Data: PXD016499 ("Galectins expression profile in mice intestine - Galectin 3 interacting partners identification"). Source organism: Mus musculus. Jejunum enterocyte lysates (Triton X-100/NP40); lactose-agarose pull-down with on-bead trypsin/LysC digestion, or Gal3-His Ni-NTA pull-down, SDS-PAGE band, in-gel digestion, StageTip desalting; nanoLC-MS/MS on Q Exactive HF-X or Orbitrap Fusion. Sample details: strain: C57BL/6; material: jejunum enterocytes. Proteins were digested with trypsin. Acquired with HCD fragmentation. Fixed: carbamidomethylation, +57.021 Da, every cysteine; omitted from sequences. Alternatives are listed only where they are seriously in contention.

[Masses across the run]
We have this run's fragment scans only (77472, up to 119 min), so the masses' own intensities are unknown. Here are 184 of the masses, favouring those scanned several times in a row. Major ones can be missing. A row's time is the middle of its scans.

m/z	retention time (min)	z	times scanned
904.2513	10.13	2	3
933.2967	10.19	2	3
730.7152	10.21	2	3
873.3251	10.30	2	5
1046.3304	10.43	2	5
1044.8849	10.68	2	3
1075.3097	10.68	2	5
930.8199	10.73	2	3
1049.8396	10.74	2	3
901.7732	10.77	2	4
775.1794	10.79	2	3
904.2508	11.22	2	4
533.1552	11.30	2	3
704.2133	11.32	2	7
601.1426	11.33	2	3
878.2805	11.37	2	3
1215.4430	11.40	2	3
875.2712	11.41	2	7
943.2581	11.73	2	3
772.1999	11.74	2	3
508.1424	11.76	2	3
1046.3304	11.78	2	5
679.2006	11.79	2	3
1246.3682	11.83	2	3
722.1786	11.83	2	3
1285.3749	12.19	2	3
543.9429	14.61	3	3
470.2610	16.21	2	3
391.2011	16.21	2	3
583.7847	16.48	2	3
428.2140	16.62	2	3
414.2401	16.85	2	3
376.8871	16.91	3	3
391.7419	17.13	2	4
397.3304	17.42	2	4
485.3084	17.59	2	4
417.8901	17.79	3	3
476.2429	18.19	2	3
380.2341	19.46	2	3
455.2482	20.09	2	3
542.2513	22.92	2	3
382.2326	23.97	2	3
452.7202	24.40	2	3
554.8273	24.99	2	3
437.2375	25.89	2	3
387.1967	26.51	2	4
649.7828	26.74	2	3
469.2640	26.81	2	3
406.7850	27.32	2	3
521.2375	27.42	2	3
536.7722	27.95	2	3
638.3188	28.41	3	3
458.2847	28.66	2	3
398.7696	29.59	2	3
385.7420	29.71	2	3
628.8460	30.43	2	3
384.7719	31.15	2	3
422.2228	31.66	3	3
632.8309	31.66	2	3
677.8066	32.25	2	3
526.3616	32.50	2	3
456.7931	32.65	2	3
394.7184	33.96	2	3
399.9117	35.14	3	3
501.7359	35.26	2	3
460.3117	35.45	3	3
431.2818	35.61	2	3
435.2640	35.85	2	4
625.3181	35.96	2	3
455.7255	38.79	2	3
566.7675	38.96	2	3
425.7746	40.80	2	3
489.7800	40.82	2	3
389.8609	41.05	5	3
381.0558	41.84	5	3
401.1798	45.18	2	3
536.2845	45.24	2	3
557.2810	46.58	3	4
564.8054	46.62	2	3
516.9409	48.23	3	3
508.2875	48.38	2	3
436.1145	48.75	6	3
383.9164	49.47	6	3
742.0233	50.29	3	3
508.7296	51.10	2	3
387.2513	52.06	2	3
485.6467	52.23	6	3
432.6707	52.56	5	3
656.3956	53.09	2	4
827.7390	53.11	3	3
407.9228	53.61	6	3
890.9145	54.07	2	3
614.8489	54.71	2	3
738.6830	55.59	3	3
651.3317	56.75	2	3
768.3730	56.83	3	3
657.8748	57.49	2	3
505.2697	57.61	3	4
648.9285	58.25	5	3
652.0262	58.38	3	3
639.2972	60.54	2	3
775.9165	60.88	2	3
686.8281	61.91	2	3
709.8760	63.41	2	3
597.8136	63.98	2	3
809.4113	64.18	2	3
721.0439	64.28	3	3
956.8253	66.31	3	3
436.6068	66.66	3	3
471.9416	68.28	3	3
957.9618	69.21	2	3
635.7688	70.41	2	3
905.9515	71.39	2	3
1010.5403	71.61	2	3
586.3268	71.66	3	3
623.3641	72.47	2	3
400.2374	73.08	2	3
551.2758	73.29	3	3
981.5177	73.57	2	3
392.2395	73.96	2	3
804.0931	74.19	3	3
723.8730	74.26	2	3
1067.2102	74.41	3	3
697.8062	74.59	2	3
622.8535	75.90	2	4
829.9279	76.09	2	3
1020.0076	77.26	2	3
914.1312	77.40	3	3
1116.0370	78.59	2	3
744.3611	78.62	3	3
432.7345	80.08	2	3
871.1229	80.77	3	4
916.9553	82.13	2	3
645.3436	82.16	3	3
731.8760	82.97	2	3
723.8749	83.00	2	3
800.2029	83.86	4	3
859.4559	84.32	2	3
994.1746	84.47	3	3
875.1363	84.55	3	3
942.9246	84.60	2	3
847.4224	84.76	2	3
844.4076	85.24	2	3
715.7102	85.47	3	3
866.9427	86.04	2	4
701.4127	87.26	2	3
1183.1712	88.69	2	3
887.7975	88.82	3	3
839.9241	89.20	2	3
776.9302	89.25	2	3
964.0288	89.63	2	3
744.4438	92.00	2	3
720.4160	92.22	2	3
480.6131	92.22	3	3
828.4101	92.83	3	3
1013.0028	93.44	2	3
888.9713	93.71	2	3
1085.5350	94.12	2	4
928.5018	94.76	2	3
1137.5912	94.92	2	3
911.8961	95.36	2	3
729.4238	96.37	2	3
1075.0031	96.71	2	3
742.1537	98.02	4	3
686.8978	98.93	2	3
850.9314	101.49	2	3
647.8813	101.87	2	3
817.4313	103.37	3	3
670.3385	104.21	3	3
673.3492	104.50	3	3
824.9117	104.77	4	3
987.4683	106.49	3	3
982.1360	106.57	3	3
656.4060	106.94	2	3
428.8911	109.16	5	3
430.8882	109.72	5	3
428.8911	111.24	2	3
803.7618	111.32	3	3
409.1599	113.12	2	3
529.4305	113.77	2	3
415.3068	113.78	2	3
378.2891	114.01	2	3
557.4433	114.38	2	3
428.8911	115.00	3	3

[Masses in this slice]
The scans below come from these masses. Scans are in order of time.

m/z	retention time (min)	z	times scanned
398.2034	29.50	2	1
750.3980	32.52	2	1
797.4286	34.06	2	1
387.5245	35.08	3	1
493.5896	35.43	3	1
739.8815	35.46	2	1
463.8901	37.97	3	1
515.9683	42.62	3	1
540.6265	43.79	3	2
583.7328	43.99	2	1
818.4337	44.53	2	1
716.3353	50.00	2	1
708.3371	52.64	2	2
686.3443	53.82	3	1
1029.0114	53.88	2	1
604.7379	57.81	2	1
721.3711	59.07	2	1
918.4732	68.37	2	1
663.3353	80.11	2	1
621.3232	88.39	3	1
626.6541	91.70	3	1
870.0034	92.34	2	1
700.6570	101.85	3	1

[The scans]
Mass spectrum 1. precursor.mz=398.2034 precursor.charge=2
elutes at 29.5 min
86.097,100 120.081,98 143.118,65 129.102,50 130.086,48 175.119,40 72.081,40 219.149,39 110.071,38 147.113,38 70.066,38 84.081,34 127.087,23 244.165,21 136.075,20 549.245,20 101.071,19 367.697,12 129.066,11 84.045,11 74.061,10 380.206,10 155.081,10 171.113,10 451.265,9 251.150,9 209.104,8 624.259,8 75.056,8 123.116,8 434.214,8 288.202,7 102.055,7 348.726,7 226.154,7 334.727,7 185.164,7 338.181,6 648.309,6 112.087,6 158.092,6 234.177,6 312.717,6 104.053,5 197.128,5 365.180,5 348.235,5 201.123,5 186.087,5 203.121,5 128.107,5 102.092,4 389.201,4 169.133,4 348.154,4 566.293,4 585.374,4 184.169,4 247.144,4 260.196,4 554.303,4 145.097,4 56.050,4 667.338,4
Sequences that fit:
* GATDLYR - likely, 75%
Ion assignments:
86.097,100(immonium L/I) 120.081,98(none) 143.118,65(none) 129.102,50(none) 130.086,48(none) 175.119,40(y1) 72.081,40(none) 219.149,39(none) 110.071,38(none) 147.113,38(none) 70.066,38(none) 84.081,34(none) 127.087,23(none) 244.165,21(none) 136.075,20(immonium Y) 549.245,20(none) 101.071,19(a2) 367.697,12(none) 129.066,11(b2) 84.045,11(none) 74.061,10(immonium T) 380.206,10(none) 155.081,10(none) 171.113,10(none) 451.265,9(y3) 251.150,9(none) 209.104,8(none) 624.259,8(none) 75.056,8(none) 123.116,8(none) 434.214,8(none) 288.202,7(none) 102.055,7(none) 348.726,7(none) 226.154,7(none) 334.727,7(none) 185.164,7(none) 338.181,6(y2) 648.309,6(none) 112.087,6(immonium R-NH3) 158.092,6(y1-NH3) 234.177,6(none) 312.717,6(none) 104.053,5(none) 197.128,5(none) 365.180,5(none) 348.235,5(none) 201.123,5(none) 186.087,5(none) 203.121,5(none) 128.107,5(none) 102.092,4(none) 389.201,4(parent-H2O++) 169.133,4(none) 348.154,4(none) 566.293,4(y4) 585.374,4(none) 184.169,4(none) 247.144,4(none) 260.196,4(none) 554.303,4(none) 145.097,4(none) 56.050,4(none) 667.338,4(y5)

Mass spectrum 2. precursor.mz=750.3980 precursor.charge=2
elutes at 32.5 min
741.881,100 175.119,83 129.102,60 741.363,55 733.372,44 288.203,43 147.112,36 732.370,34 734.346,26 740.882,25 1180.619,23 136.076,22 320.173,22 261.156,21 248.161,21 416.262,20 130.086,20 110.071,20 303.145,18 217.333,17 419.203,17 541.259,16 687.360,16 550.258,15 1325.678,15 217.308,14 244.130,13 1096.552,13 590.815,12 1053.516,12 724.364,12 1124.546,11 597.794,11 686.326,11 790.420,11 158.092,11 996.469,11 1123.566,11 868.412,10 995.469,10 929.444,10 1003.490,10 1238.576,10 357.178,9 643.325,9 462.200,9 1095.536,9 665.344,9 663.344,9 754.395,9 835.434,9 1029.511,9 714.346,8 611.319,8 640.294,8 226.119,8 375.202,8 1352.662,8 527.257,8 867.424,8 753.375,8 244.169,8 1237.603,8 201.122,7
Sequences that fit:
* YRGPVHCAASILR - probable, 90%
Ion assignments:
741.881,100(parent-NH3++) 175.119,83(y1) 129.102,60(none) 741.363,55(none) 733.372,44(none) 288.203,43(y2) 147.112,36(none) 732.370,34(none) 734.346,26(none) 740.882,25(none) 1180.619,23(y11) 136.076,22(immonium Y) 320.173,22(b2) 261.156,21(none) 248.161,21(none) 416.262,20(none) 130.086,20(none) 110.071,20(immonium H) 303.145,18(b2-NH3) 217.333,17(none) 419.203,17(none) 541.259,16(none) 687.360,16(none) 550.258,15(b10++) 1325.678,15(b12) 217.308,14(none) 244.130,13(none) 1096.552,13(none) 590.815,12(y11++) 1053.516,12(none) 724.364,12(none) 1124.546,11(none) 597.794,11(b11-H2O++) 686.326,11(none) 790.420,11(y7) 158.092,11(y1-NH3) 996.469,11(none) 1123.566,11(none) 868.412,10(none) 995.469,10(none) 929.444,10(none) 1003.490,10(none) 1238.576,10(none) 357.178,9(none) 643.325,9(none) 462.200,9(none) 1095.536,9(none) 665.344,9(none) 663.344,9(b12++) 754.395,9(none) 835.434,9(none) 1029.511,9(none) 714.346,8(none) 611.319,8(none) 640.294,8(none) 226.119,8(none) 375.202,8(none) 1352.662,8(none) 527.257,8(none) 867.424,8(none) 753.375,8(none) 244.169,8(none) 1237.603,8(none) 201.122,7(none)
Probable second peptide in the scan: VQELGHGCSALVTK (2+, m/z 749.89): 147.112 (y1) | 248.161 (y2) | 357.178 (b3) | 835.434 (y8) | 1029.511 (y10) | 1352.662 (b13)

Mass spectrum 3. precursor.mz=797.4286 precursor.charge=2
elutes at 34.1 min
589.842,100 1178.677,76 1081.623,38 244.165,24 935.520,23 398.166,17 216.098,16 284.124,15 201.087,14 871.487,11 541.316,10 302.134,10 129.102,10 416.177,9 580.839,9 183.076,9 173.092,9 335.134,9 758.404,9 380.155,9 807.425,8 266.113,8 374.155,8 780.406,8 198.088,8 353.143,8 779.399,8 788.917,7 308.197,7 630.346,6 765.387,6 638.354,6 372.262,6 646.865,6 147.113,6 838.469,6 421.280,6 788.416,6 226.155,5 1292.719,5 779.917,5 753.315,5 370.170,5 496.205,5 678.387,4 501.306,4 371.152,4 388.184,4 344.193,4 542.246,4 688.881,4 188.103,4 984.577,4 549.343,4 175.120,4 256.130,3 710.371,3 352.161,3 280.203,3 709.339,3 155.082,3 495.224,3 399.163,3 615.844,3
Sequences that fit:
* EATNPPIIQEEKPK - confident, 99%
Ion assignments:
589.842,100(y10++) 1178.677,76(y10) 1081.623,38(y9) 244.165,24(y2) 935.520,23(none) 398.166,17(b4-H2O) 216.098,16(int. TN) 284.124,15(b3-H2O) 201.087,14(b2) 871.487,11(y7) 541.316,10(y9++) 302.134,10(b3) 129.102,10(y1-H2O) 416.177,9(b4) 580.839,9(y10-H2O++) 183.076,9(b2-H2O) 173.092,9(a2) 335.134,9(none) 758.404,9(y6) 380.155,9(none) 807.425,8(none) 266.113,8(none) 374.155,8(none) 780.406,8(none) 198.088,8(int. TN-H2O) 353.143,8(none) 779.399,8(none) 788.917,7(parent-NH3++) 308.197,7(int. PPI) 630.346,6(y5) 765.387,6(none) 638.354,6(y11-NH3++) 372.262,6(y3) 646.865,6(y11++) 147.113,6(y1) 838.469,6(none) 421.280,6(int. PPII) 788.416,6(parent-H2O++) 226.155,5(y2-H2O) 1292.719,5(y11) 779.917,5(none) 753.315,5(none) 370.170,5(none) 496.205,5(b5-NH3) 678.387,4(none) 501.306,4(y4) 371.152,4(none) 388.184,4(a4) 344.193,4(none) 542.246,4(none) 688.881,4(y12-NH3++) 188.103,4(int. TN-CO) 984.577,4(y8) 549.343,4(int. PPIIQ) 175.120,4(none) 256.130,3(none) 710.371,3(int. PIIQEE) 352.161,3(none) 280.203,3(none) 709.339,3(none) 155.082,3(none) 495.224,3(b5-H2O) 399.163,3(none) 615.844,3(none)

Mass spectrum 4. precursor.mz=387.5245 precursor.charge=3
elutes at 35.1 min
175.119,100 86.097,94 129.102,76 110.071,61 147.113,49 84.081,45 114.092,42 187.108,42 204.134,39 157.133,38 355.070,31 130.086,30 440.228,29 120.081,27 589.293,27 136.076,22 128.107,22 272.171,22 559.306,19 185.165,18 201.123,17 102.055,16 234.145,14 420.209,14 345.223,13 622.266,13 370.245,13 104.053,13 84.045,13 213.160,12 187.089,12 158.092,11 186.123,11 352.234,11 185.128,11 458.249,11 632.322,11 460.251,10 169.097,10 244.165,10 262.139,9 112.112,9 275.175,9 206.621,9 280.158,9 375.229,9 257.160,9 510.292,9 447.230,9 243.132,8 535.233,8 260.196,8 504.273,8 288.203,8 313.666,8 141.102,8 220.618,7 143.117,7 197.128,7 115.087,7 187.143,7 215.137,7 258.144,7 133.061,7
Sequences that fit:
* (+26)-LYHVSDSEGK - probable, 85%
Ion assignments:
175.119,100(none) 86.097,94(immonium L/I) 129.102,76(y1-H2O) 110.071,61(immonium H) 147.113,49(y1) 84.081,45(immonium K-NH3) 114.092,42(none) 187.108,42(y2-NH3) 204.134,39(y2) 157.133,38(none) 355.070,31(none) 130.086,30(y1-NH3) 440.228,29(b3) 120.081,27(none) 589.293,27(none) 136.076,22(immonium Y) 128.107,22(none) 272.171,22(none) 559.306,19(none) 185.165,18(none) 201.123,17(none) 102.055,16(immonium E) 234.145,14(none) 420.209,14(y4) 345.223,13(none) 622.266,13(y6) 370.245,13(none) 104.053,13(none) 84.045,13(immonium E-H2O) 213.160,12(none) 187.089,12(none) 158.092,11(none) 186.123,11(y2-H2O) 352.234,11(none) 185.128,11(none) 458.249,11(none) 632.322,11(none) 460.251,10(none) 169.097,10(none) 244.165,10(none) 262.139,9(none) 112.112,9(a1) 275.175,9(a2) 206.621,9(none) 280.158,9(none) 375.229,9(none) 257.160,9(none) 510.292,9(none) 447.230,9(none) 243.132,8(none) 535.233,8(y5) 260.196,8(none) 504.273,8(none) 288.203,8(none) 313.666,8(b5++) 141.102,8(none) 220.618,7(b3++) 143.117,7(none) 197.128,7(none) 115.087,7(none) 187.143,7(none) 215.137,7(none) 258.144,7(none) 133.061,7(none)

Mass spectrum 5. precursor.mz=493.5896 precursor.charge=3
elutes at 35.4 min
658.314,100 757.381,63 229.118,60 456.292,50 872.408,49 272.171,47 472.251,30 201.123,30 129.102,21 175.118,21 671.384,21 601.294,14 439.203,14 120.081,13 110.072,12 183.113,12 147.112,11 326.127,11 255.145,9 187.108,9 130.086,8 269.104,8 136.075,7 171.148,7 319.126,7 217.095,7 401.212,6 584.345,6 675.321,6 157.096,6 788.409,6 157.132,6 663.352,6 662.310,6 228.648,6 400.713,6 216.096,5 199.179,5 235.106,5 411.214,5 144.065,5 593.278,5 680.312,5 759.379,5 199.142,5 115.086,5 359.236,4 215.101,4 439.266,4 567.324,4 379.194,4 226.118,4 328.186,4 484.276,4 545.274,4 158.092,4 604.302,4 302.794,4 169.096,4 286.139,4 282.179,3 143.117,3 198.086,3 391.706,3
Sequences that fit:
* MHGLPGSQSQPALR - confident, 99%
Ion assignments:
658.314,100(none) 757.381,63(none) 229.118,60(none) 456.292,50(y4) 872.408,49(none) 272.171,47(none) 472.251,30(y9++) 201.123,30(none) 129.102,21(none) 175.118,21(y1) 671.384,21(y6) 601.294,14(none) 439.203,14(b9-H2O++) 120.081,13(none) 110.072,12(immonium H) 183.113,12(none) 147.112,11(none) 326.127,11(b3) 255.145,9(none) 187.108,9(none) 130.086,8(none) 269.104,8(b2) 136.075,7(none) 171.148,7(none) 319.126,7(none) 217.095,7(none) 401.212,6(none) 584.345,6(y5) 675.321,6(none) 157.096,6(none) 788.409,6(none) 157.132,6(none) 663.352,6(none) 662.310,6(b7-H2O) 228.648,6(y4++) 400.713,6(none) 216.096,5(none) 199.179,5(none) 235.106,5(none) 411.214,5(none) 144.065,5(none) 593.278,5(b6) 680.312,5(b7) 759.379,5(none) 199.142,5(none) 115.086,5(none) 359.236,4(y3) 215.101,4(none) 439.266,4(y4-NH3) 567.324,4(y5-NH3) 379.194,4(none) 226.118,4(none) 328.186,4(none) 484.276,4(none) 545.274,4(none) 158.092,4(y1-NH3) 604.302,4(none) 302.794,4(none) 169.096,4(none) 286.139,4(none) 282.179,3(int. PAL) 143.117,3(none) 198.086,3(none) 391.706,3(y7-NH3++)

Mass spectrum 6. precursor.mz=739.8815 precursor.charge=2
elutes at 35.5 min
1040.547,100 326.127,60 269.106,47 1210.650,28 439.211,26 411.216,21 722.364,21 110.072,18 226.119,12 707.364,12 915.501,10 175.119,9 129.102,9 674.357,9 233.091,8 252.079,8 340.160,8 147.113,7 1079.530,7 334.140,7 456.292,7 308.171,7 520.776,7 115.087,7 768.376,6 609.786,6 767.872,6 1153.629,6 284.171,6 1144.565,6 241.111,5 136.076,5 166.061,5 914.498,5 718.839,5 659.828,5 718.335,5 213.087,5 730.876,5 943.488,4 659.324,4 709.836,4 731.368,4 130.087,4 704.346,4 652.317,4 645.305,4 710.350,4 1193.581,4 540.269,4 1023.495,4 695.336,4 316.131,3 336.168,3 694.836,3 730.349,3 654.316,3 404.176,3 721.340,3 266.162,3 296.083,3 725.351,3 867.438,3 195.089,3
The same neutral mass as scan 5, at another charge and at about the same time. The peaks in common include that scan's b2, b3, y1 and y4.
Sequences that fit:
* MHGLPGSQSQPALR - confident, 99%
Ion assignments:
1040.547,100(y10) 326.127,60(b3) 269.106,47(b2) 1210.650,28(y12) 439.211,26(b4) 411.216,21(a4) 722.364,21(none) 110.072,18(immonium H) 226.119,12(int. QP) 707.364,12(none) 915.501,10(none) 175.119,9(y1) 129.102,9(none) 674.357,9(y13++) 233.091,8(none) 252.079,8(none) 340.160,8(none) 147.113,7(none) 1079.530,7(none) 334.140,7(none) 456.292,7(y4) 308.171,7(int. HGL) 520.776,7(y10++) 115.087,7(none) 768.376,6(none) 609.786,6(none) 767.872,6(none) 1153.629,6(y11) 284.171,6(none) 1144.565,6(none) 241.111,5(a2) 136.076,5(none) 166.061,5(none) 914.498,5(none) 718.839,5(none) 659.828,5(none) 718.335,5(none) 213.087,5(none) 730.876,5(parent-H2O++) 943.488,4(y9) 659.324,4(none) 709.836,4(none) 731.368,4(parent-NH3++) 130.087,4(none) 704.346,4(none) 652.317,4(none) 645.305,4(none) 710.350,4(none) 1193.581,4(none) 540.269,4(none) 1023.495,4(none) 695.336,4(none) 316.131,3(none) 336.168,3(none) 694.836,3(none) 730.349,3(none) 654.316,3(none) 404.176,3(none) 721.340,3(none) 266.162,3(none) 296.083,3(none) 725.351,3(none) 867.438,3(none) 195.089,3(int. HG)

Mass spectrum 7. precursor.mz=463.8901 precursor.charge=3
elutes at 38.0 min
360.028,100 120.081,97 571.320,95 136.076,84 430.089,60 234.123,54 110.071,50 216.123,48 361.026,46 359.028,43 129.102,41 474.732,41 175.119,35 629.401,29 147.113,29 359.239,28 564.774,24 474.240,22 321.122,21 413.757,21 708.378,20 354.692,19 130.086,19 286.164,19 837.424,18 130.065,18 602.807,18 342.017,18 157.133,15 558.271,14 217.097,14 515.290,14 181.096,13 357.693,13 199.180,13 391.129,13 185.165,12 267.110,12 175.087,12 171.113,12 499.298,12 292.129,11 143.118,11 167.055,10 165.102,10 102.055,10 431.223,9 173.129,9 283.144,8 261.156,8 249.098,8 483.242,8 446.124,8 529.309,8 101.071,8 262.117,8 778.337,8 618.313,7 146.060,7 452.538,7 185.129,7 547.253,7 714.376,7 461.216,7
Sequences that fit:
* NFYQEHPDLAR - confident, 99%
Ion assignments:
360.028,100(none) 120.081,97(immonium F) 571.320,95(y5) 136.076,84(immonium Y) 430.089,60(none) 234.123,54(a2) 110.071,50(immonium H) 216.123,48(none) 361.026,46(none) 359.028,43(none) 129.102,41(none) 474.732,41(y8-NH3++) 175.119,35(y1) 629.401,29(none) 147.113,29(none) 359.239,28(y3) 564.774,24(y9++) 474.240,22(y8-H2O++) 321.122,21(none) 413.757,21(none) 708.378,20(y6) 354.692,19(y6++) 130.086,19(none) 286.164,19(y5++) 837.424,18(y7) 130.065,18(none) 602.807,18(none) 342.017,18(none) 157.133,15(int. LA-CO) 558.271,14(none) 217.097,14(none) 515.290,14(none) 181.096,13(none) 357.693,13(none) 199.180,13(none) 391.129,13(none) 185.165,12(none) 267.110,12(int. EH) 175.087,12(none) 171.113,12(none) 499.298,12(none) 292.129,11(int. YQ) 143.118,11(none) 167.055,10(none) 165.102,10(none) 102.055,10(immonium E) 431.223,9(none) 173.129,9(none) 283.144,8(none) 261.156,8(none) 249.098,8(int. EH-H2O) 483.242,8(y8++) 446.124,8(none) 529.309,8(none) 101.071,8(immonium Q) 262.117,8(b2) 778.337,8(none) 618.313,7(none) 146.060,7(none) 452.538,7(none) 185.129,7(int. LA) 547.253,7(none) 714.376,7(none) 461.216,7(none)

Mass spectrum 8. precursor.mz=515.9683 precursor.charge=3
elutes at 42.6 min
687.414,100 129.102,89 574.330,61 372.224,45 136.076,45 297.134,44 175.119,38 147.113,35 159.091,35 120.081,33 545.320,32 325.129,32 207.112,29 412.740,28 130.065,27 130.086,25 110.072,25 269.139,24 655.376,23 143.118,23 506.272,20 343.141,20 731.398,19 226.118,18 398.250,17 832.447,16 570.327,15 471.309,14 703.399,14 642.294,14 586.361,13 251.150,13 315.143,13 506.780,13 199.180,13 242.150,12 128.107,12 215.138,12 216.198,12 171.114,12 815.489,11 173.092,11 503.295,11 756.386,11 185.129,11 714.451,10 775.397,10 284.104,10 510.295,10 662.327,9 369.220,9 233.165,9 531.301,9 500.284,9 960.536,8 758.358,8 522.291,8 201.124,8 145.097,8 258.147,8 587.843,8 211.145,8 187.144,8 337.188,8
Sequences that fit:
* RLQFWTKTLPQK - confident, 99%
Ion assignments:
687.414,100(none) 129.102,89(y1-H2O) 574.330,61(none) 372.224,45(y3) 136.076,45(none) 297.134,44(none) 175.119,38(none) 147.113,35(y1) 159.091,35(immonium W) 120.081,33(immonium F) 545.320,32(b4) 325.129,32(none) 207.112,29(none) 412.740,28(none) 130.065,27(none) 130.086,25(y1-NH3) 110.072,25(none) 269.139,24(none) 655.376,23(none) 143.118,23(none) 506.272,20(none) 343.141,20(none) 731.398,19(b5) 226.118,18(none) 398.250,17(b3) 832.447,16(b6) 570.327,15(none) 471.309,14(none) 703.399,14(a5) 642.294,14(none) 586.361,13(y5) 251.150,13(none) 315.143,13(none) 506.780,13(none) 199.180,13(none) 242.150,12(none) 128.107,12(none) 215.138,12(none) 216.198,12(none) 171.114,12(none) 815.489,11(y7) 173.092,11(none) 503.295,11(none) 756.386,11(none) 185.129,11(none) 714.451,10(y6) 775.397,10(none) 284.104,10(none) 510.295,10(parent-NH3+++) 662.327,9(none) 369.220,9(none) 233.165,9(none) 531.301,9(b8++) 500.284,9(none) 960.536,8(b7) 758.358,8(none) 522.291,8(b8-H2O++) 201.124,8(none) 145.097,8(none) 258.147,8(y2-NH3) 587.843,8(b9++) 211.145,8(none) 187.144,8(none) 337.188,8(none)

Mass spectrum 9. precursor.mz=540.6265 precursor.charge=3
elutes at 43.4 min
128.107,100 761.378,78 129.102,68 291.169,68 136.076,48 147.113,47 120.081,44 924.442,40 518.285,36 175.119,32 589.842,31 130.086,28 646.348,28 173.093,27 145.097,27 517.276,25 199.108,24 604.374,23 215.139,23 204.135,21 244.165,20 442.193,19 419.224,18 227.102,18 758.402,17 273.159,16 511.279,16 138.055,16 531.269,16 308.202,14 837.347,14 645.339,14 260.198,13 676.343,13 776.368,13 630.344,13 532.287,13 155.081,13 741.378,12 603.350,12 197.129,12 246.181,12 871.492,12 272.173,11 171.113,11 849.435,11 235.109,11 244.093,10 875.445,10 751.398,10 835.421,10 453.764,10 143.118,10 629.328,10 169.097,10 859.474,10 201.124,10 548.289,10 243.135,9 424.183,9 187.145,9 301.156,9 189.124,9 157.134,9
Relative to scan 3, this peptide measures about 26.02 Da heavier. Recurring here: that scan's y1, y2, y5, y6, y7 and y10++. Shifted by that mass: that scan's b2 to 227.102, b4 to 442.193.
Sequences that fit:
* (+26)-EATNPPIIQEEKPK - probable, 85%
Ion assignments:
128.107,100(none) 761.378,78(none) 129.102,68(y1-H2O) 291.169,68(none) 136.076,48(none) 147.113,47(y1) 120.081,44(none) 924.442,40(none) 518.285,36(none) 175.119,32(none) 589.842,31(y10++) 130.086,28(y1-NH3) 646.348,28(none) 173.093,27(none) 145.097,27(none) 517.276,25(none) 199.108,24(a2) 604.374,23(none) 215.139,23(none) 204.135,21(none) 244.165,20(y2) 442.193,19(b4) 419.224,18(none) 227.102,18(b2) 758.402,17(y6) 273.159,16(none) 511.279,16(none) 138.055,16(none) 531.269,16(none) 308.202,14(none) 837.347,14(none) 645.339,14(none) 260.198,13(none) 676.343,13(none) 776.368,13(none) 630.344,13(y5) 532.287,13(none) 155.081,13(none) 741.378,12(y6-NH3) 603.350,12(none) 197.129,12(none) 246.181,12(none) 871.492,12(y7) 272.173,11(none) 171.113,11(none) 849.435,11(none) 235.109,11(none) 244.093,10(none) 875.445,10(none) 751.398,10(none) 835.421,10(none) 453.764,10(none) 143.118,10(none) 629.328,10(none) 169.097,10(none) 859.474,10(none) 201.124,10(none) 548.289,10(none) 243.135,9(none) 424.183,9(b4-H2O) 187.145,9(none) 301.156,9(none) 189.124,9(none) 157.134,9(none)

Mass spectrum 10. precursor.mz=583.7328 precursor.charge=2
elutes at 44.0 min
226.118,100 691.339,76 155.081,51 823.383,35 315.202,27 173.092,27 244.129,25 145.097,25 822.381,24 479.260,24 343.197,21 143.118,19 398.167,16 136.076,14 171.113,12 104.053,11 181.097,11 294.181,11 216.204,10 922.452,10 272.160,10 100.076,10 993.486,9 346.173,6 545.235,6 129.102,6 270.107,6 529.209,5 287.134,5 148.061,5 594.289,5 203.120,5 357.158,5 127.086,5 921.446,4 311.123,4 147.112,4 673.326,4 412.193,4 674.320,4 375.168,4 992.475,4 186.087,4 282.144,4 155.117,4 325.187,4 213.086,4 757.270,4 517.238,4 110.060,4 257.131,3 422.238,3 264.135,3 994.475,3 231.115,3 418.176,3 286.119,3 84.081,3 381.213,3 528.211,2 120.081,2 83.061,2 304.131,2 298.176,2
Sequences that fit:
* SCAHDWVYE - probable, 90%
Ion assignments:
226.118,100(none) 691.339,76(none) 155.081,51(none) 823.383,35(none) 315.202,27(none) 173.092,27(none) 244.129,25(none) 145.097,25(none) 822.381,24(none) 479.260,24(none) 343.197,21(none) 143.118,19(none) 398.167,16(none) 136.076,14(immonium Y) 171.113,12(none) 104.053,11(none) 181.097,11(none) 294.181,11(none) 216.204,10(none) 922.452,10(none) 272.160,10(none) 100.076,10(none) 993.486,9(none) 346.173,6(none) 545.235,6(none) 129.102,6(none) 270.107,6(none) 529.209,5(none) 287.134,5(none) 148.061,5(y1) 594.289,5(none) 203.120,5(none) 357.158,5(none) 127.086,5(none) 921.446,4(none) 311.123,4(y2) 147.112,4(none) 673.326,4(none) 412.193,4(none) 674.320,4(none) 375.168,4(none) 992.475,4(none) 186.087,4(none) 282.144,4(none) 155.117,4(none) 325.187,4(none) 213.086,4(none) 757.270,4(b6) 517.238,4(none) 110.060,4(none) 257.131,3(none) 422.238,3(none) 264.135,3(none) 994.475,3(none) 231.115,3(none) 418.176,3(none) 286.119,3(none) 84.081,3(none) 381.213,3(none) 528.211,2(none) 120.081,2(none) 83.061,2(none) 304.131,2(none) 298.176,2(none)
Probable second peptide in the scan: ATAVMPDGQFK (2+, m/z 582.79): 147.112 (y1) | 173.092 (b2) | 244.129 (b3) | 294.181 (y2) | 343.197 (b4) | 422.238 (y3) | 479.260 (y4) | 594.289 (y5) | 691.339 (y6) | 822.381 (y7) | 921.446 (y8)

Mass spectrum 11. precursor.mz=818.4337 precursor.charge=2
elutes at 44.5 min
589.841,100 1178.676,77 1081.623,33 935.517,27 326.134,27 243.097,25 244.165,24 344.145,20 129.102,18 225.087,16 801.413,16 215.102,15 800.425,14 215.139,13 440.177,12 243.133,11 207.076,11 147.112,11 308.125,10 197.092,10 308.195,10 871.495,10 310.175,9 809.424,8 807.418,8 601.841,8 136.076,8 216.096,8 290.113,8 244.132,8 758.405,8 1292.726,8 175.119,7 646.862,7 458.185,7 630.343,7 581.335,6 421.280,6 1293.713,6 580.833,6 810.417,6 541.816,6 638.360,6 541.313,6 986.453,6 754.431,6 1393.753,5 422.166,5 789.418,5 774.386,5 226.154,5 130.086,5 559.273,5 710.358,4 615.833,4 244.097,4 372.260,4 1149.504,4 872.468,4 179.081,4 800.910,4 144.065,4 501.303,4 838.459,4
Relative to scan 3, the neutral mass is about 42.01 Da heavier. Recurring here: scan 3's y5, y6, y9, y9++, y10, y10++, y11 and y11++. Moved by the same mass: that scan's b2 to 243.097, b3 to 344.145, b4 to 458.185.
Sequences that fit:
* (ac)-EATNPPIIQEEKPK - likely, 75%
Ion assignments:
589.841,100(y10++) 1178.676,77(y10) 1081.623,33(y9) 935.517,27(none) 326.134,27(b3-H2O) 243.097,25(b2) 244.165,24(y2) 344.145,20(b3) 129.102,18(y1-H2O) 225.087,16(b2-H2O) 801.413,16(none) 215.102,15(a2) 800.425,14(none) 215.139,13(none) 440.177,12(b4-H2O) 243.133,11(none) 207.076,11(none) 147.112,11(y1) 308.125,10(none) 197.092,10(none) 308.195,10(int. PPI) 871.495,10(none) 310.175,9(none) 809.424,8(parent-H2O++) 807.418,8(none) 601.841,8(none) 136.076,8(none) 216.096,8(int. TN) 290.113,8(none) 244.132,8(none) 758.405,8(y6) 1292.726,8(y11) 175.119,7(none) 646.862,7(y11++) 458.185,7(b4) 630.343,7(y5) 581.335,6(y10-H2O++ isotope) 421.280,6(int. PPII) 1293.713,6(none) 580.833,6(y10-H2O++) 810.417,6(none) 541.816,6(y9++ isotope) 638.360,6(none) 541.313,6(y9++) 986.453,6(none) 754.431,6(none) 1393.753,5(y12) 422.166,5(none) 789.418,5(none) 774.386,5(none) 226.154,5(y2-H2O) 130.086,5(y1-NH3) 559.273,5(none) 710.358,4(none) 615.833,4(none) 244.097,4(none) 372.260,4(y3) 1149.504,4(none) 872.468,4(none) 179.081,4(none) 800.910,4(none) 144.065,4(a1) 501.303,4(y4) 838.459,4(none)

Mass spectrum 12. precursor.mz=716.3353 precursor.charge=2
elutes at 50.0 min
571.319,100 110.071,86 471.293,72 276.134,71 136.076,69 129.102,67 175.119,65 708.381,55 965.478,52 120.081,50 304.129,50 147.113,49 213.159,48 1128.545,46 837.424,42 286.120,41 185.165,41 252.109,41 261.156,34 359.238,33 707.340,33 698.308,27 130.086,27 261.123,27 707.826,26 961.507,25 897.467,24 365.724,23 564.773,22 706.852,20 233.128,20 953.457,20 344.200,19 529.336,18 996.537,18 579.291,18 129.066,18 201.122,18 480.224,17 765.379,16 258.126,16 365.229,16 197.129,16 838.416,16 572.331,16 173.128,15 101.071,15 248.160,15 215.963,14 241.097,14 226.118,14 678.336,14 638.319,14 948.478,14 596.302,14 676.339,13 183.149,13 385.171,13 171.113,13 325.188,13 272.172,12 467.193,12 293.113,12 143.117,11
Against scan 7, the neutral mass is about 42.01 Da heavier. Shared peaks include that scan's y1, y3, y5, y6, y7 and y9++. Moved by the same mass: scan 7's b2 to 304.129.
Sequences that fit:
* (ac)-NFYQEHPDLAR - likely, 80%
Ion assignments:
571.319,100(y5) 110.071,86(immonium H) 471.293,72(none) 276.134,71(a2) 136.076,69(immonium Y) 129.102,67(none) 175.119,65(y1) 708.381,55(y6) 965.478,52(y8) 120.081,50(immonium F) 304.129,50(b2) 147.113,49(none) 213.159,48(none) 1128.545,46(y9) 837.424,42(y7) 286.120,41(b2-H2O) 185.165,41(none) 252.109,41(none) 261.156,34(none) 359.238,33(y3) 707.340,33(parent-H2O++) 698.308,27(none) 130.086,27(none) 261.123,27(none) 707.826,26(parent-NH3++) 961.507,25(none) 897.467,24(none) 365.724,23(none) 564.773,22(y9++) 706.852,20(none) 233.128,20(none) 953.457,20(none) 344.200,19(none) 529.336,18(none) 996.537,18(none) 579.291,18(none) 129.066,18(a1) 201.122,18(none) 480.224,17(none) 765.379,16(none) 258.126,16(none) 365.229,16(none) 197.129,16(none) 838.416,16(none) 572.331,16(none) 173.128,15(none) 101.071,15(immonium Q) 248.160,15(none) 215.963,14(none) 241.097,14(none) 226.118,14(none) 678.336,14(none) 638.319,14(y10++) 948.478,14(none) 596.302,14(none) 676.339,13(none) 183.149,13(none) 385.171,13(none) 171.113,13(none) 325.188,13(none) 272.172,12(none) 467.193,12(b3) 293.113,12(none) 143.117,11(none)

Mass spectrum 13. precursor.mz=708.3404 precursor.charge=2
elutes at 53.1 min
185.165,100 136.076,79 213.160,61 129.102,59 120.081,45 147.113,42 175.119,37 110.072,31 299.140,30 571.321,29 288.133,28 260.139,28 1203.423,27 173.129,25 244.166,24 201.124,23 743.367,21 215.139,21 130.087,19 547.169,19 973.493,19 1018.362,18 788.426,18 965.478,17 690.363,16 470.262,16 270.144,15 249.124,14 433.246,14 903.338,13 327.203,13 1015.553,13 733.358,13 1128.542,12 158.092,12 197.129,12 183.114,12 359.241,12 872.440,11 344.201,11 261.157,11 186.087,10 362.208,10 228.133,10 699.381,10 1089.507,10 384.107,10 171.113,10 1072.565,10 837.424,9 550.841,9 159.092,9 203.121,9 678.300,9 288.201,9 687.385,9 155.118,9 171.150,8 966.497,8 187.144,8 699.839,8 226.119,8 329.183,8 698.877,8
Relative to scan 7, this peptide measures about 26.02 Da heavier. Shared peaks include that scan's y1, y3, y5 and y7. Moved by the same mass: scan 7's b2 to 288.133.
Sequences that fit:
* (+26)-NFYQEHPDLAR - probable, 85%
Ion assignments:
185.165,100(none) 136.076,79(immonium Y) 213.160,61(none) 129.102,59(none) 120.081,45(immonium F) 147.113,42(none) 175.119,37(y1) 110.072,31(immonium H) 299.140,30(none) 571.321,29(y5) 288.133,28(b2) 260.139,28(a2) 1203.423,27(none) 173.129,25(none) 244.166,24(none) 201.124,23(none) 743.367,21(none) 215.139,21(none) 130.087,19(none) 547.169,19(none) 973.493,19(none) 1018.362,18(none) 788.426,18(none) 965.478,17(y8) 690.363,16(y6-H2O) 470.262,16(none) 270.144,15(none) 249.124,14(none) 433.246,14(none) 903.338,13(none) 327.203,13(none) 1015.553,13(none) 733.358,13(none) 1128.542,12(y9) 158.092,12(y1-NH3) 197.129,12(none) 183.114,12(none) 359.241,12(y3) 872.440,11(none) 344.201,11(none) 261.157,11(none) 186.087,10(none) 362.208,10(none) 228.133,10(none) 699.381,10(none) 1089.507,10(none) 384.107,10(none) 171.113,10(none) 1072.565,10(none) 837.424,9(y7) 550.841,9(none) 159.092,9(none) 203.121,9(none) 678.300,9(none) 288.201,9(none) 687.385,9(none) 155.118,9(none) 171.150,8(none) 966.497,8(none) 187.144,8(none) 699.839,8(none) 226.119,8(none) 329.183,8(none) 698.877,8(none)

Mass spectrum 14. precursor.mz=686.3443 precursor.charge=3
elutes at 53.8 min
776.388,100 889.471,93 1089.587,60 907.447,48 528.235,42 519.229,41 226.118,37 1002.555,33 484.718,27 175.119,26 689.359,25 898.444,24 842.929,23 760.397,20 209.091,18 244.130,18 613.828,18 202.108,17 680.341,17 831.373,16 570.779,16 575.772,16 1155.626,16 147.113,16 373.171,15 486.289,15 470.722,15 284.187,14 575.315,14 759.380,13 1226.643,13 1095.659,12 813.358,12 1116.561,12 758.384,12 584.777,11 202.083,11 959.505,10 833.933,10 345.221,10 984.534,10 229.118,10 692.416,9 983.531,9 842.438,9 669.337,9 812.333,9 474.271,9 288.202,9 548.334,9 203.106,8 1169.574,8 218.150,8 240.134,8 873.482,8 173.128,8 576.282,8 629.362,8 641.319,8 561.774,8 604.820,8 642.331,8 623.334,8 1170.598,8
Sequences that fit:
* DKEEESLHSIISNTEAVR - confident, 99%
Ion assignments:
776.388,100(y7) 889.471,93(y8) 1089.587,60(y10) 907.447,48(y16++) 528.235,42(b9++) 519.229,41(b9-H2O++) 226.118,37(b2-H2O) 1002.555,33(y9) 484.718,27(b8++) 175.119,26(y1) 689.359,25(y6) 898.444,24(y16-H2O++) 842.929,23(y15++) 760.397,20(none) 209.091,18(none) 244.130,18(b2) 613.828,18(y11++) 202.108,17(none) 680.341,17(parent-H2O+++) 831.373,16(b7) 570.779,16(none) 575.772,16(b10-H2O++) 1155.626,16(none) 147.113,16(none) 373.171,15(b3) 486.289,15(none) 470.722,15(none) 284.187,14(none) 575.315,14(y5) 759.380,13(none) 1226.643,13(y11) 1095.659,12(none) 813.358,12(b7-H2O) 1116.561,12(none) 758.384,12(y7-H2O) 584.777,11(b10++) 202.083,11(int. SN) 959.505,10(none) 833.933,10(none) 345.221,10(y3) 984.534,10(none) 229.118,10(none) 692.416,9(none) 983.531,9(none) 842.438,9(none) 669.337,9(none) 812.333,9(none) 474.271,9(y4) 288.202,9(none) 548.334,9(none) 203.106,8(none) 1169.574,8(none) 218.150,8(none) 240.134,8(none) 873.482,8(none) 173.128,8(none) 576.282,8(none) 629.362,8(none) 641.319,8(b11++) 561.774,8(none) 604.820,8(y11-H2O++) 642.331,8(none) 623.334,8(none) 1170.598,8(none)

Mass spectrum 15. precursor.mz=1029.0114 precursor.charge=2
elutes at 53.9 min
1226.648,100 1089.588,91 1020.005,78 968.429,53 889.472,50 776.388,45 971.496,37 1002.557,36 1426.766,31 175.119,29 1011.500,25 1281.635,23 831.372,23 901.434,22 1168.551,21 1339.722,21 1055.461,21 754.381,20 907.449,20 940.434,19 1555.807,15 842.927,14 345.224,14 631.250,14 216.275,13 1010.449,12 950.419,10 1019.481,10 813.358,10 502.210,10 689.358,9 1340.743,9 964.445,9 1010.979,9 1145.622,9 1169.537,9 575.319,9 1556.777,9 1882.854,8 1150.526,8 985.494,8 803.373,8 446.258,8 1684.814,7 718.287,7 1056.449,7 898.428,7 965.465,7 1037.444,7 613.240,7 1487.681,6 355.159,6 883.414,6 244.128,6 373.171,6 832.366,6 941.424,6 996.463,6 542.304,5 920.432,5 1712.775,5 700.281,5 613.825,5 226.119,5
Same neutral mass as scan 14, in a different charge state and at about the same time. Shared peaks include scan 14's y7, y8, y9, y10, y11, y11++, y15++ and y16++.
Sequences that fit:
* DKEEESLHSIISNTEAVR - confident, 99%
Ion assignments:
1226.648,100(y11) 1089.588,91(y10) 1020.005,78(parent-H2O++) 968.429,53(b8) 889.472,50(y8) 776.388,45(y7) 971.496,37(y17++) 1002.557,36(y9) 1426.766,31(y13) 175.119,29(y1) 1011.500,25(none) 1281.635,23(b11) 831.372,23(b7) 901.434,22(none) 1168.551,21(b10) 1339.722,21(y12) 1055.461,21(b9) 754.381,20(none) 907.449,20(y16++) 940.434,19(a8) 1555.807,15(y14) 842.927,14(y15++) 345.224,14(y3) 631.250,14(b5) 216.275,13(none) 1010.449,12(none) 950.419,10(b8-H2O) 1019.481,10(none) 813.358,10(b7-H2O) 502.210,10(b4) 689.358,9(y6) 1340.743,9(none) 964.445,9(none) 1010.979,9(none) 1145.622,9(none) 1169.537,9(none) 575.319,9(y5) 1556.777,9(none) 1882.854,8(none) 1150.526,8(b10-H2O) 985.494,8(none) 803.373,8(a7) 446.258,8(none) 1684.814,7(none) 718.287,7(b6) 1056.449,7(none) 898.428,7(none) 965.465,7(none) 1037.444,7(b9-H2O) 613.240,7(b5-H2O) 1487.681,6(none) 355.159,6(b3-H2O) 883.414,6(b16-H2O++) 244.128,6(b2) 373.171,6(b3) 832.366,6(none) 941.424,6(none) 996.463,6(none) 542.304,5(none) 920.432,5(none) 1712.775,5(none) 700.281,5(b6-H2O) 613.825,5(y11++) 226.119,5(b2-H2O)

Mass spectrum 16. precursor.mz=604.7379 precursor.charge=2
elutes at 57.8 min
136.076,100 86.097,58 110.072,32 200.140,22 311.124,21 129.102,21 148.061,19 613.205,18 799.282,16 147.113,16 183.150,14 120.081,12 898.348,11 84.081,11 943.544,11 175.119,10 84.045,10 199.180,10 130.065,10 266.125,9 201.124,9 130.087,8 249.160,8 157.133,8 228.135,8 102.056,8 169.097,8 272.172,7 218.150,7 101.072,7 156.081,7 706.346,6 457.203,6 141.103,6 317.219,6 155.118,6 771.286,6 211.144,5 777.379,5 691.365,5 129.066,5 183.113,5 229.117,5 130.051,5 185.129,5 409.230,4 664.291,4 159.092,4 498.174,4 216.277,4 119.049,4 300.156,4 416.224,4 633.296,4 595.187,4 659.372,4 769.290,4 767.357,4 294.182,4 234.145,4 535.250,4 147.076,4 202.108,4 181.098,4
Relative to scan 10, this peptide measures about 42.01 Da heavier. The peaks in common include that scan's y1 and y2. Moved by the same mass: that scan's b6 to 799.282.
Sequences that fit:
* (ac)-SCAHDWVYE - probable, 85%
Ion assignments:
136.076,100(immonium Y) 86.097,58(none) 110.072,32(immonium H) 200.140,22(none) 311.124,21(y2) 129.102,21(none) 148.061,19(y1) 613.205,18(b5) 799.282,16(b6) 147.113,16(none) 183.150,14(none) 120.081,12(none) 898.348,11(b7) 84.081,11(none) 943.544,11(none) 175.119,10(none) 84.045,10(immonium E-H2O) 199.180,10(none) 130.065,10(none) 266.125,9(none) 201.124,9(none) 130.087,8(none) 249.160,8(none) 157.133,8(none) 228.135,8(none) 102.056,8(a1) 169.097,8(none) 272.172,7(none) 218.150,7(none) 101.072,7(none) 156.081,7(none) 706.346,6(none) 457.203,6(none) 141.103,6(none) 317.219,6(none) 155.118,6(none) 771.286,6(a6) 211.144,5(none) 777.379,5(none) 691.365,5(none) 129.066,5(none) 183.113,5(none) 229.117,5(none) 130.051,5(b1) 185.129,5(none) 409.230,4(none) 664.291,4(none) 159.092,4(immonium W) 498.174,4(b4) 216.277,4(none) 119.049,4(none) 300.156,4(none) 416.224,4(none) 633.296,4(none) 595.187,4(b5-H2O) 659.372,4(none) 769.290,4(none) 767.357,4(none) 294.182,4(none) 234.145,4(none) 535.250,4(none) 147.076,4(none) 202.108,4(none) 181.098,4(none)

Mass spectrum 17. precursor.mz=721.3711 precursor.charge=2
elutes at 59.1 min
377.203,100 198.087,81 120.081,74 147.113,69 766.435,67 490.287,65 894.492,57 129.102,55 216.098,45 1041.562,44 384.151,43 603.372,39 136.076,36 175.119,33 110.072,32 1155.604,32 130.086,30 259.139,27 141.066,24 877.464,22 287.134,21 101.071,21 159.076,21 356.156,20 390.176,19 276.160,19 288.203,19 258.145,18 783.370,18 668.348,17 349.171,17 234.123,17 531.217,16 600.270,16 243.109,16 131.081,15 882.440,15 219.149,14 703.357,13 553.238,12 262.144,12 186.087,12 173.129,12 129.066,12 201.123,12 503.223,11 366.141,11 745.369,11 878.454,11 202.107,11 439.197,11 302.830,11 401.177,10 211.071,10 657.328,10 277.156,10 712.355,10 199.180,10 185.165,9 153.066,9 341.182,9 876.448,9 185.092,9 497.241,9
Sequences that fit: no peptide assigned

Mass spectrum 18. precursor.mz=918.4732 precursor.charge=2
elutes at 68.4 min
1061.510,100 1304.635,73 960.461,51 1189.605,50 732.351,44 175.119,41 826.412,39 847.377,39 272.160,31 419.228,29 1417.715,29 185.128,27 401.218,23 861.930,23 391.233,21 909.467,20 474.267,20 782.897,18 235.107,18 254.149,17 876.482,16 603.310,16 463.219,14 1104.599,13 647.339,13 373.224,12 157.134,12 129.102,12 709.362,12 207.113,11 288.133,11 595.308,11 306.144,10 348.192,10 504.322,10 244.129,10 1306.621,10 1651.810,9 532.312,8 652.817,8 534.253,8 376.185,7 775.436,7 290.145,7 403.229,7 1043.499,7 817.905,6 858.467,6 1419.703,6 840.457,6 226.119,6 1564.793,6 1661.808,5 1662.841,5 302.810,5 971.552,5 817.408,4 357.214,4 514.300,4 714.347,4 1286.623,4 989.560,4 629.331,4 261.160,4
Sequences that fit:
* IASFLDKTLDEEALDR - confident, 99%
Ion assignments:
1061.510,100(y9) 1304.635,73(y11) 960.461,51(y8) 1189.605,50(y10) 732.351,44(y6) 175.119,41(y1) 826.412,39(y14++) 847.377,39(y7) 272.160,31(b3) 419.228,29(b4) 1417.715,29(y12) 185.128,27(b2) 401.218,23(b4-H2O) 861.930,23(y15++) 391.233,21(a4) 909.467,20(parent-H2O++) 474.267,20(y4) 782.897,18(y13++) 235.107,18(int. SF) 254.149,17(b3-H2O) 876.482,16(b8) 603.310,16(y5) 463.219,14(int. SFLD) 1104.599,13(b10) 647.339,13(b6) 373.224,12(none) 157.134,12(a2) 129.102,12(none) 709.362,12(y12++) 207.113,11(int. SF-CO) 288.133,11(int. ASF-H2O) 595.308,11(y10++) 306.144,10(int. ASF) 348.192,10(int. SFL) 504.322,10(none) 244.129,10(int. DK) 1306.621,10(none) 1651.810,9(y14) 532.312,8(b5) 652.817,8(y11++) 534.253,8(none) 376.185,7(int. FLD) 775.436,7(b7) 290.145,7(y2) 403.229,7(y3) 1043.499,7(y9-H2O) 817.905,6(y14-NH3++) 858.467,6(b8-H2O) 1419.703,6(none) 840.457,6(none) 226.119,6(none) 1564.793,6(y13) 1661.808,5(none) 1662.841,5(none) 302.810,5(none) 971.552,5(b9-H2O) 817.408,4(y14-H2O++) 357.214,4(int. LDK) 514.300,4(b5-H2O) 714.347,4(y6-H2O) 1286.623,4(y11-H2O) 989.560,4(b9) 629.331,4(b6-H2O) 261.160,4(int. FL)

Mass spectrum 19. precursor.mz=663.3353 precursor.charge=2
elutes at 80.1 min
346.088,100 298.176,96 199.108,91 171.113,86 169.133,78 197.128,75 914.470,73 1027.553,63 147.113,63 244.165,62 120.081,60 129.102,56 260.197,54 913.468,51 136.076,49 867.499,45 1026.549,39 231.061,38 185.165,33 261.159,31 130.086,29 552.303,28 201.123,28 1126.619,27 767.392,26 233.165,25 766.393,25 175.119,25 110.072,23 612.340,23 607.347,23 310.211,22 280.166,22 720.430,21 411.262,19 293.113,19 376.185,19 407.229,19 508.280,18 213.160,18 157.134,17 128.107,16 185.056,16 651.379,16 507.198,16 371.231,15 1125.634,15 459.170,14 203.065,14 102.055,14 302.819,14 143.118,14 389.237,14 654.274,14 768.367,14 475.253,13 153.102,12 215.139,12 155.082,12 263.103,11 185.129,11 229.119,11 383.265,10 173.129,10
Sequences that fit:
* DDDIFIVTYPK - confident, 99%
Ion assignments:
346.088,100(b3) 298.176,96(none) 199.108,91(none) 171.113,86(none) 169.133,78(none) 197.128,75(none) 914.470,73(none) 1027.553,63(none) 147.113,63(y1) 244.165,62(y2) 120.081,60(immonium F) 129.102,56(y1-H2O) 260.197,54(none) 913.468,51(none) 136.076,49(immonium Y) 867.499,45(y7) 1026.549,39(none) 231.061,38(b2) 185.165,33(none) 261.159,31(none) 130.086,29(y1-NH3) 552.303,28(none) 201.123,28(none) 1126.619,27(none) 767.392,26(none) 233.165,25(none) 766.393,25(none) 175.119,25(none) 110.072,23(none) 612.340,23(none) 607.347,23(y5) 310.211,22(none) 280.166,22(none) 720.430,21(y6) 411.262,19(none) 293.113,19(none) 376.185,19(int. DIF) 407.229,19(y3) 508.280,18(y4) 213.160,18(none) 157.134,17(none) 128.107,16(none) 185.056,16(none) 651.379,16(none) 507.198,16(none) 371.231,15(none) 1125.634,15(none) 459.170,14(b4) 203.065,14(a2) 102.055,14(none) 302.819,14(none) 143.118,14(none) 389.237,14(none) 654.274,14(none) 768.367,14(none) 475.253,13(none) 153.102,12(none) 215.139,12(none) 155.082,12(none) 263.103,11(none) 185.129,11(none) 229.119,11(none) 383.265,10(none) 173.129,10(none)
Probable second peptide in the scan: TPVLFDVYEIK (2+, m/z 662.36): 199.108 (b2) | 260.197 (y2) | 298.176 (b3) | 389.237 (y3) | 411.262 (b4) | 552.303 (y4) | 766.393 (y6) | 913.468 (y7) | 1026.549 (y8)

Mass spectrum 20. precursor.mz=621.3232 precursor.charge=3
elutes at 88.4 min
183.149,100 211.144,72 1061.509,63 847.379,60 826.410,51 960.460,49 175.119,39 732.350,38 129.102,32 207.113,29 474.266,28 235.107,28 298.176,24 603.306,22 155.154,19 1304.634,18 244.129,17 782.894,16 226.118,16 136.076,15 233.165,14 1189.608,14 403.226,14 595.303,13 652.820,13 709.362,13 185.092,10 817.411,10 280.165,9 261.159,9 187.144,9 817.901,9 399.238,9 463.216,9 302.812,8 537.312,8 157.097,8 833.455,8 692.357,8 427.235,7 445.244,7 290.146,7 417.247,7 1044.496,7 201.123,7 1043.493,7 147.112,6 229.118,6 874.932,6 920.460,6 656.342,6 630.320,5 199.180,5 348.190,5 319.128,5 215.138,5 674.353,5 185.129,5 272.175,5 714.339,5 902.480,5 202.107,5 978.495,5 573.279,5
Relative to scan 18, the neutral mass is about 26.02 Da heavier. The peaks in common include scan 18's y9, y10, y10++, y11, y11++, y12++, y13++ and y14++. Moved by the same mass: scan 18's b2 to 211.144, b3 to 298.176, b4 to 445.244.
Sequences that fit:
* (+26)-IASFLDKTLDEEALDR - likely, 75%
Ion assignments:
183.149,100(a2) 211.144,72(b2) 1061.509,63(y9) 847.379,60(y7) 826.410,51(y14++) 960.460,49(y8) 175.119,39(y1) 732.350,38(y6) 129.102,32(none) 207.113,29(int. SF-CO) 474.266,28(y4) 235.107,28(int. SF) 298.176,24(b3) 603.306,22(y5) 155.154,19(none) 1304.634,18(y11) 244.129,17(int. DK) 782.894,16(y13++) 226.118,16(none) 136.076,15(none) 233.165,14(int. FL-CO) 1189.608,14(y10) 403.226,14(y3) 595.303,13(y10++) 652.820,13(y11++) 709.362,13(y12++) 185.092,10(none) 817.411,10(y14-H2O++) 280.165,9(b3-H2O) 261.159,9(int. FL) 187.144,9(int. TL-CO) 817.901,9(y14-NH3++) 399.238,9(none) 463.216,9(int. SFLD) 302.812,8(none) 537.312,8(none) 157.097,8(none) 833.455,8(none) 692.357,8(none) 427.235,7(b4-H2O) 445.244,7(b4) 290.146,7(y2) 417.247,7(a4) 1044.496,7(y9-H2O isotope) 201.123,7(int. LD-CO) 1043.493,7(y9-H2O) 147.112,6(none) 229.118,6(int. LD) 874.932,6(none) 920.460,6(none) 656.342,6(none) 630.320,5(none) 199.180,5(none) 348.190,5(int. SFL) 319.128,5(none) 215.138,5(int. TL) 674.353,5(none) 185.129,5(int. AL) 272.175,5(none) 714.339,5(y6-H2O) 902.480,5(none) 202.107,5(none) 978.495,5(none) 573.279,5(none)

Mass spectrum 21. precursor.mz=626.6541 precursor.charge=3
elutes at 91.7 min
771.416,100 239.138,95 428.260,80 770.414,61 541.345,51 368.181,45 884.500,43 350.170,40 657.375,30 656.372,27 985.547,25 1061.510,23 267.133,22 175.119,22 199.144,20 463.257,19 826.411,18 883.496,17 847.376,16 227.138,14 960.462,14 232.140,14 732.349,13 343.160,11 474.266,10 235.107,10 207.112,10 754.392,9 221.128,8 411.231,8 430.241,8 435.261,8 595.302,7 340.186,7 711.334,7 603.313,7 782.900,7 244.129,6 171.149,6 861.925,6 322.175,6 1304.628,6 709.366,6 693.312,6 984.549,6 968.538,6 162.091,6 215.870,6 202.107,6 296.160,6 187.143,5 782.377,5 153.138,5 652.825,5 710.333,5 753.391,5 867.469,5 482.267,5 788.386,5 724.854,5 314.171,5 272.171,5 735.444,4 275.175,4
Relative to scan 18, the neutral mass is about 42.01 Da heavier. Shared peaks include that scan's y9, y10++, y11, y11++, y12++, y13++, y14++ and y15++. Shifted by that mass: that scan's b2 to 227.138, b3 to 314.171.
Sequences that fit:
* (ac)-IASFLDKTLDEEALDR - likely, 80%
Ion assignments:
771.416,100(none) 239.138,95(none) 428.260,80(none) 770.414,61(none) 541.345,51(none) 368.181,45(none) 884.500,43(none) 350.170,40(none) 657.375,30(none) 656.372,27(none) 985.547,25(none) 1061.510,23(y9) 267.133,22(none) 175.119,22(y1) 199.144,20(a2) 463.257,19(none) 826.411,18(y14++) 883.496,17(none) 847.376,16(y7) 227.138,14(b2) 960.462,14(y8) 232.140,14(none) 732.349,13(y6) 343.160,11(none) 474.266,10(y4) 235.107,10(none) 207.112,10(none) 754.392,9(none) 221.128,8(none) 411.231,8(none) 430.241,8(none) 435.261,8(none) 595.302,7(y10++) 340.186,7(none) 711.334,7(none) 603.313,7(y5) 782.900,7(y13++) 244.129,6(none) 171.149,6(none) 861.925,6(y15++) 322.175,6(none) 1304.628,6(y11) 709.366,6(y12++) 693.312,6(none) 984.549,6(none) 968.538,6(none) 162.091,6(none) 215.870,6(none) 202.107,6(none) 296.160,6(b3-H2O) 187.143,5(none) 782.377,5(none) 153.138,5(none) 652.825,5(y11++) 710.333,5(none) 753.391,5(none) 867.469,5(none) 482.267,5(none) 788.386,5(none) 724.854,5(none) 314.171,5(b3) 272.171,5(none) 735.444,4(none) 275.175,4(none)

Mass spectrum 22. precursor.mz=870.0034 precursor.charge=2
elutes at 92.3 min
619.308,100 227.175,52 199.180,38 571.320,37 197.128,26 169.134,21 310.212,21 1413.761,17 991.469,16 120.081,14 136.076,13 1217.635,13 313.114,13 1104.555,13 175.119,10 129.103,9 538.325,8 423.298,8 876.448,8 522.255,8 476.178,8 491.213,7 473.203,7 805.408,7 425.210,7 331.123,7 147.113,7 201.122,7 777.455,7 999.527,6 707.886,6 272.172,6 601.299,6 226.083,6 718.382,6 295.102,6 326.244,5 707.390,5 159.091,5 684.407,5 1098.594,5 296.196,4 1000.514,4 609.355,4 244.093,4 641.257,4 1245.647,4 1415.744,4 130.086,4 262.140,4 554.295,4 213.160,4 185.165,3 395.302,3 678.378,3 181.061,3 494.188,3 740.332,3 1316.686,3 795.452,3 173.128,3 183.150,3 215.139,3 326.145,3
Sequences that fit:
* LIVPVLLDASVPPYDK - confident, 99%
Ion assignments:
619.308,100(y5) 227.175,52(b2) 199.180,38(a2) 571.320,37(none) 197.128,26(int. VP) 169.134,21(int. VP-CO) 310.212,21(int. IVP) 1413.761,17(y13) 991.469,16(y9) 120.081,14(none) 136.076,13(immonium Y) 1217.635,13(y11) 313.114,13(none) 1104.555,13(y10) 175.119,10(none) 129.103,9(y1-H2O) 538.325,8(int. PVLLD) 423.298,8(b4) 876.448,8(y8) 522.255,8(y4) 476.178,8(none) 491.213,7(none) 473.203,7(int. PPYD) 805.408,7(y7) 425.210,7(none) 331.123,7(none) 147.113,7(y1) 201.122,7(none) 777.455,7(none) 999.527,6(none) 707.886,6(y13++ isotope) 272.172,6(none) 601.299,6(y5-H2O) 226.083,6(none) 718.382,6(y6) 295.102,6(none) 326.244,5(b3) 707.390,5(y13++) 159.091,5(none) 684.407,5(none) 1098.594,5(none) 296.196,4(int. VPV) 1000.514,4(none) 609.355,4(none) 244.093,4(none) 641.257,4(none) 1245.647,4(none) 1415.744,4(none) 130.086,4(y1-NH3) 262.140,4(y2) 554.295,4(none) 213.160,4(int. IV) 185.165,3(int. IV-CO) 395.302,3(a4) 678.378,3(none) 181.061,3(none) 494.188,3(none) 740.332,3(none) 1316.686,3(none) 795.452,3(none) 173.128,3(none) 183.150,3(none) 215.139,3(none) 326.145,3(none)

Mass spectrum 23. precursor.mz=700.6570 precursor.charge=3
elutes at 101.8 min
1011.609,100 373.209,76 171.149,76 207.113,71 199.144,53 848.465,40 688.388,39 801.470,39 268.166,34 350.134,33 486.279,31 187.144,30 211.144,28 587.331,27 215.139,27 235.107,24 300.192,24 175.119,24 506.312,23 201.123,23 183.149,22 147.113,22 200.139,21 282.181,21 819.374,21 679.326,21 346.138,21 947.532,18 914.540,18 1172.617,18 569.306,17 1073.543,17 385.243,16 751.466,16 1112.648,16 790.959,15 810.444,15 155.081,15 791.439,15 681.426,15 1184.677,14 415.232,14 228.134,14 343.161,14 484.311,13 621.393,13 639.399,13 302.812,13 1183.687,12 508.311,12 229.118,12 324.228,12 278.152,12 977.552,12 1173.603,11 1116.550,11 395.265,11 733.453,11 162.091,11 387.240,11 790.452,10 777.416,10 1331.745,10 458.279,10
Sequences that fit:
* SFDIFCDVGHMALDTLMK - probable, 90%
Ion assignments:
1011.609,100(none) 373.209,76(none) 171.149,76(none) 207.113,71(a2) 199.144,53(none) 848.465,40(none) 688.388,39(none) 801.470,39(none) 268.166,34(none) 350.134,33(b3) 486.279,31(none) 187.144,30(none) 211.144,28(none) 587.331,27(none) 215.139,27(none) 235.107,24(b2) 300.192,24(none) 175.119,24(none) 506.312,23(none) 201.123,23(none) 183.149,22(none) 147.113,22(y1) 200.139,21(none) 282.181,21(none) 819.374,21(y14++) 679.326,21(none) 346.138,21(none) 947.532,18(none) 914.540,18(none) 1172.617,18(none) 569.306,17(none) 1073.543,17(none) 385.243,16(none) 751.466,16(none) 1112.648,16(none) 790.959,15(none) 810.444,15(none) 155.081,15(none) 791.439,15(y7) 681.426,15(none) 1184.677,14(none) 415.232,14(none) 228.134,14(none) 343.161,14(none) 484.311,13(none) 621.393,13(none) 639.399,13(none) 302.812,13(none) 1183.687,12(none) 508.311,12(none) 229.118,12(none) 324.228,12(none) 278.152,12(y2) 977.552,12(none) 1173.603,11(none) 1116.550,11(y10) 395.265,11(none) 733.453,11(none) 162.091,11(none) 387.240,11(none) 790.452,10(none) 777.416,10(none) 1331.745,10(none) 458.279,10(none)

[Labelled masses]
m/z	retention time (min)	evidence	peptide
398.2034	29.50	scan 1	GATDLYR (uncertain)
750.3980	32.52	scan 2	YRGPVHCAASILR
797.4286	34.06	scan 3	EATNPPIIQEEKPK
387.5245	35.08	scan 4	(+26)-LYHVSDSEGK
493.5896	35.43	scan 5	MHGLPGSQSQPALR
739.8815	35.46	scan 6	MHGLPGSQSQPALR
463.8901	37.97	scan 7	NFYQEHPDLAR
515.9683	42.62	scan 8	RLQFWTKTLPQK
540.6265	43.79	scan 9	(+26)-EATNPPIIQEEKPK
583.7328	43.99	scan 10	SCAHDWVYE
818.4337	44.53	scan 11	(ac)-EATNPPIIQEEKPK (uncertain)
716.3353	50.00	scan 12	(ac)-NFYQEHPDLAR (uncertain)
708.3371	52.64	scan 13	(+26)-NFYQEHPDLAR
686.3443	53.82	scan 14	DKEEESLHSIISNTEAVR
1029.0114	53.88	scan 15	DKEEESLHSIISNTEAVR
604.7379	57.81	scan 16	(ac)-SCAHDWVYE
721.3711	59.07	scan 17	unknown
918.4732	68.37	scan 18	IASFLDKTLDEEALDR
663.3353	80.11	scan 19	DDDIFIVTYPK
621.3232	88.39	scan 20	(+26)-IASFLDKTLDEEALDR (uncertain)
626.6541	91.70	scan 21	(ac)-IASFLDKTLDEEALDR (uncertain)
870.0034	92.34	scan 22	LIVPVLLDASVPPYDK
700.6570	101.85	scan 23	SFDIFCDVGHMALDTLMK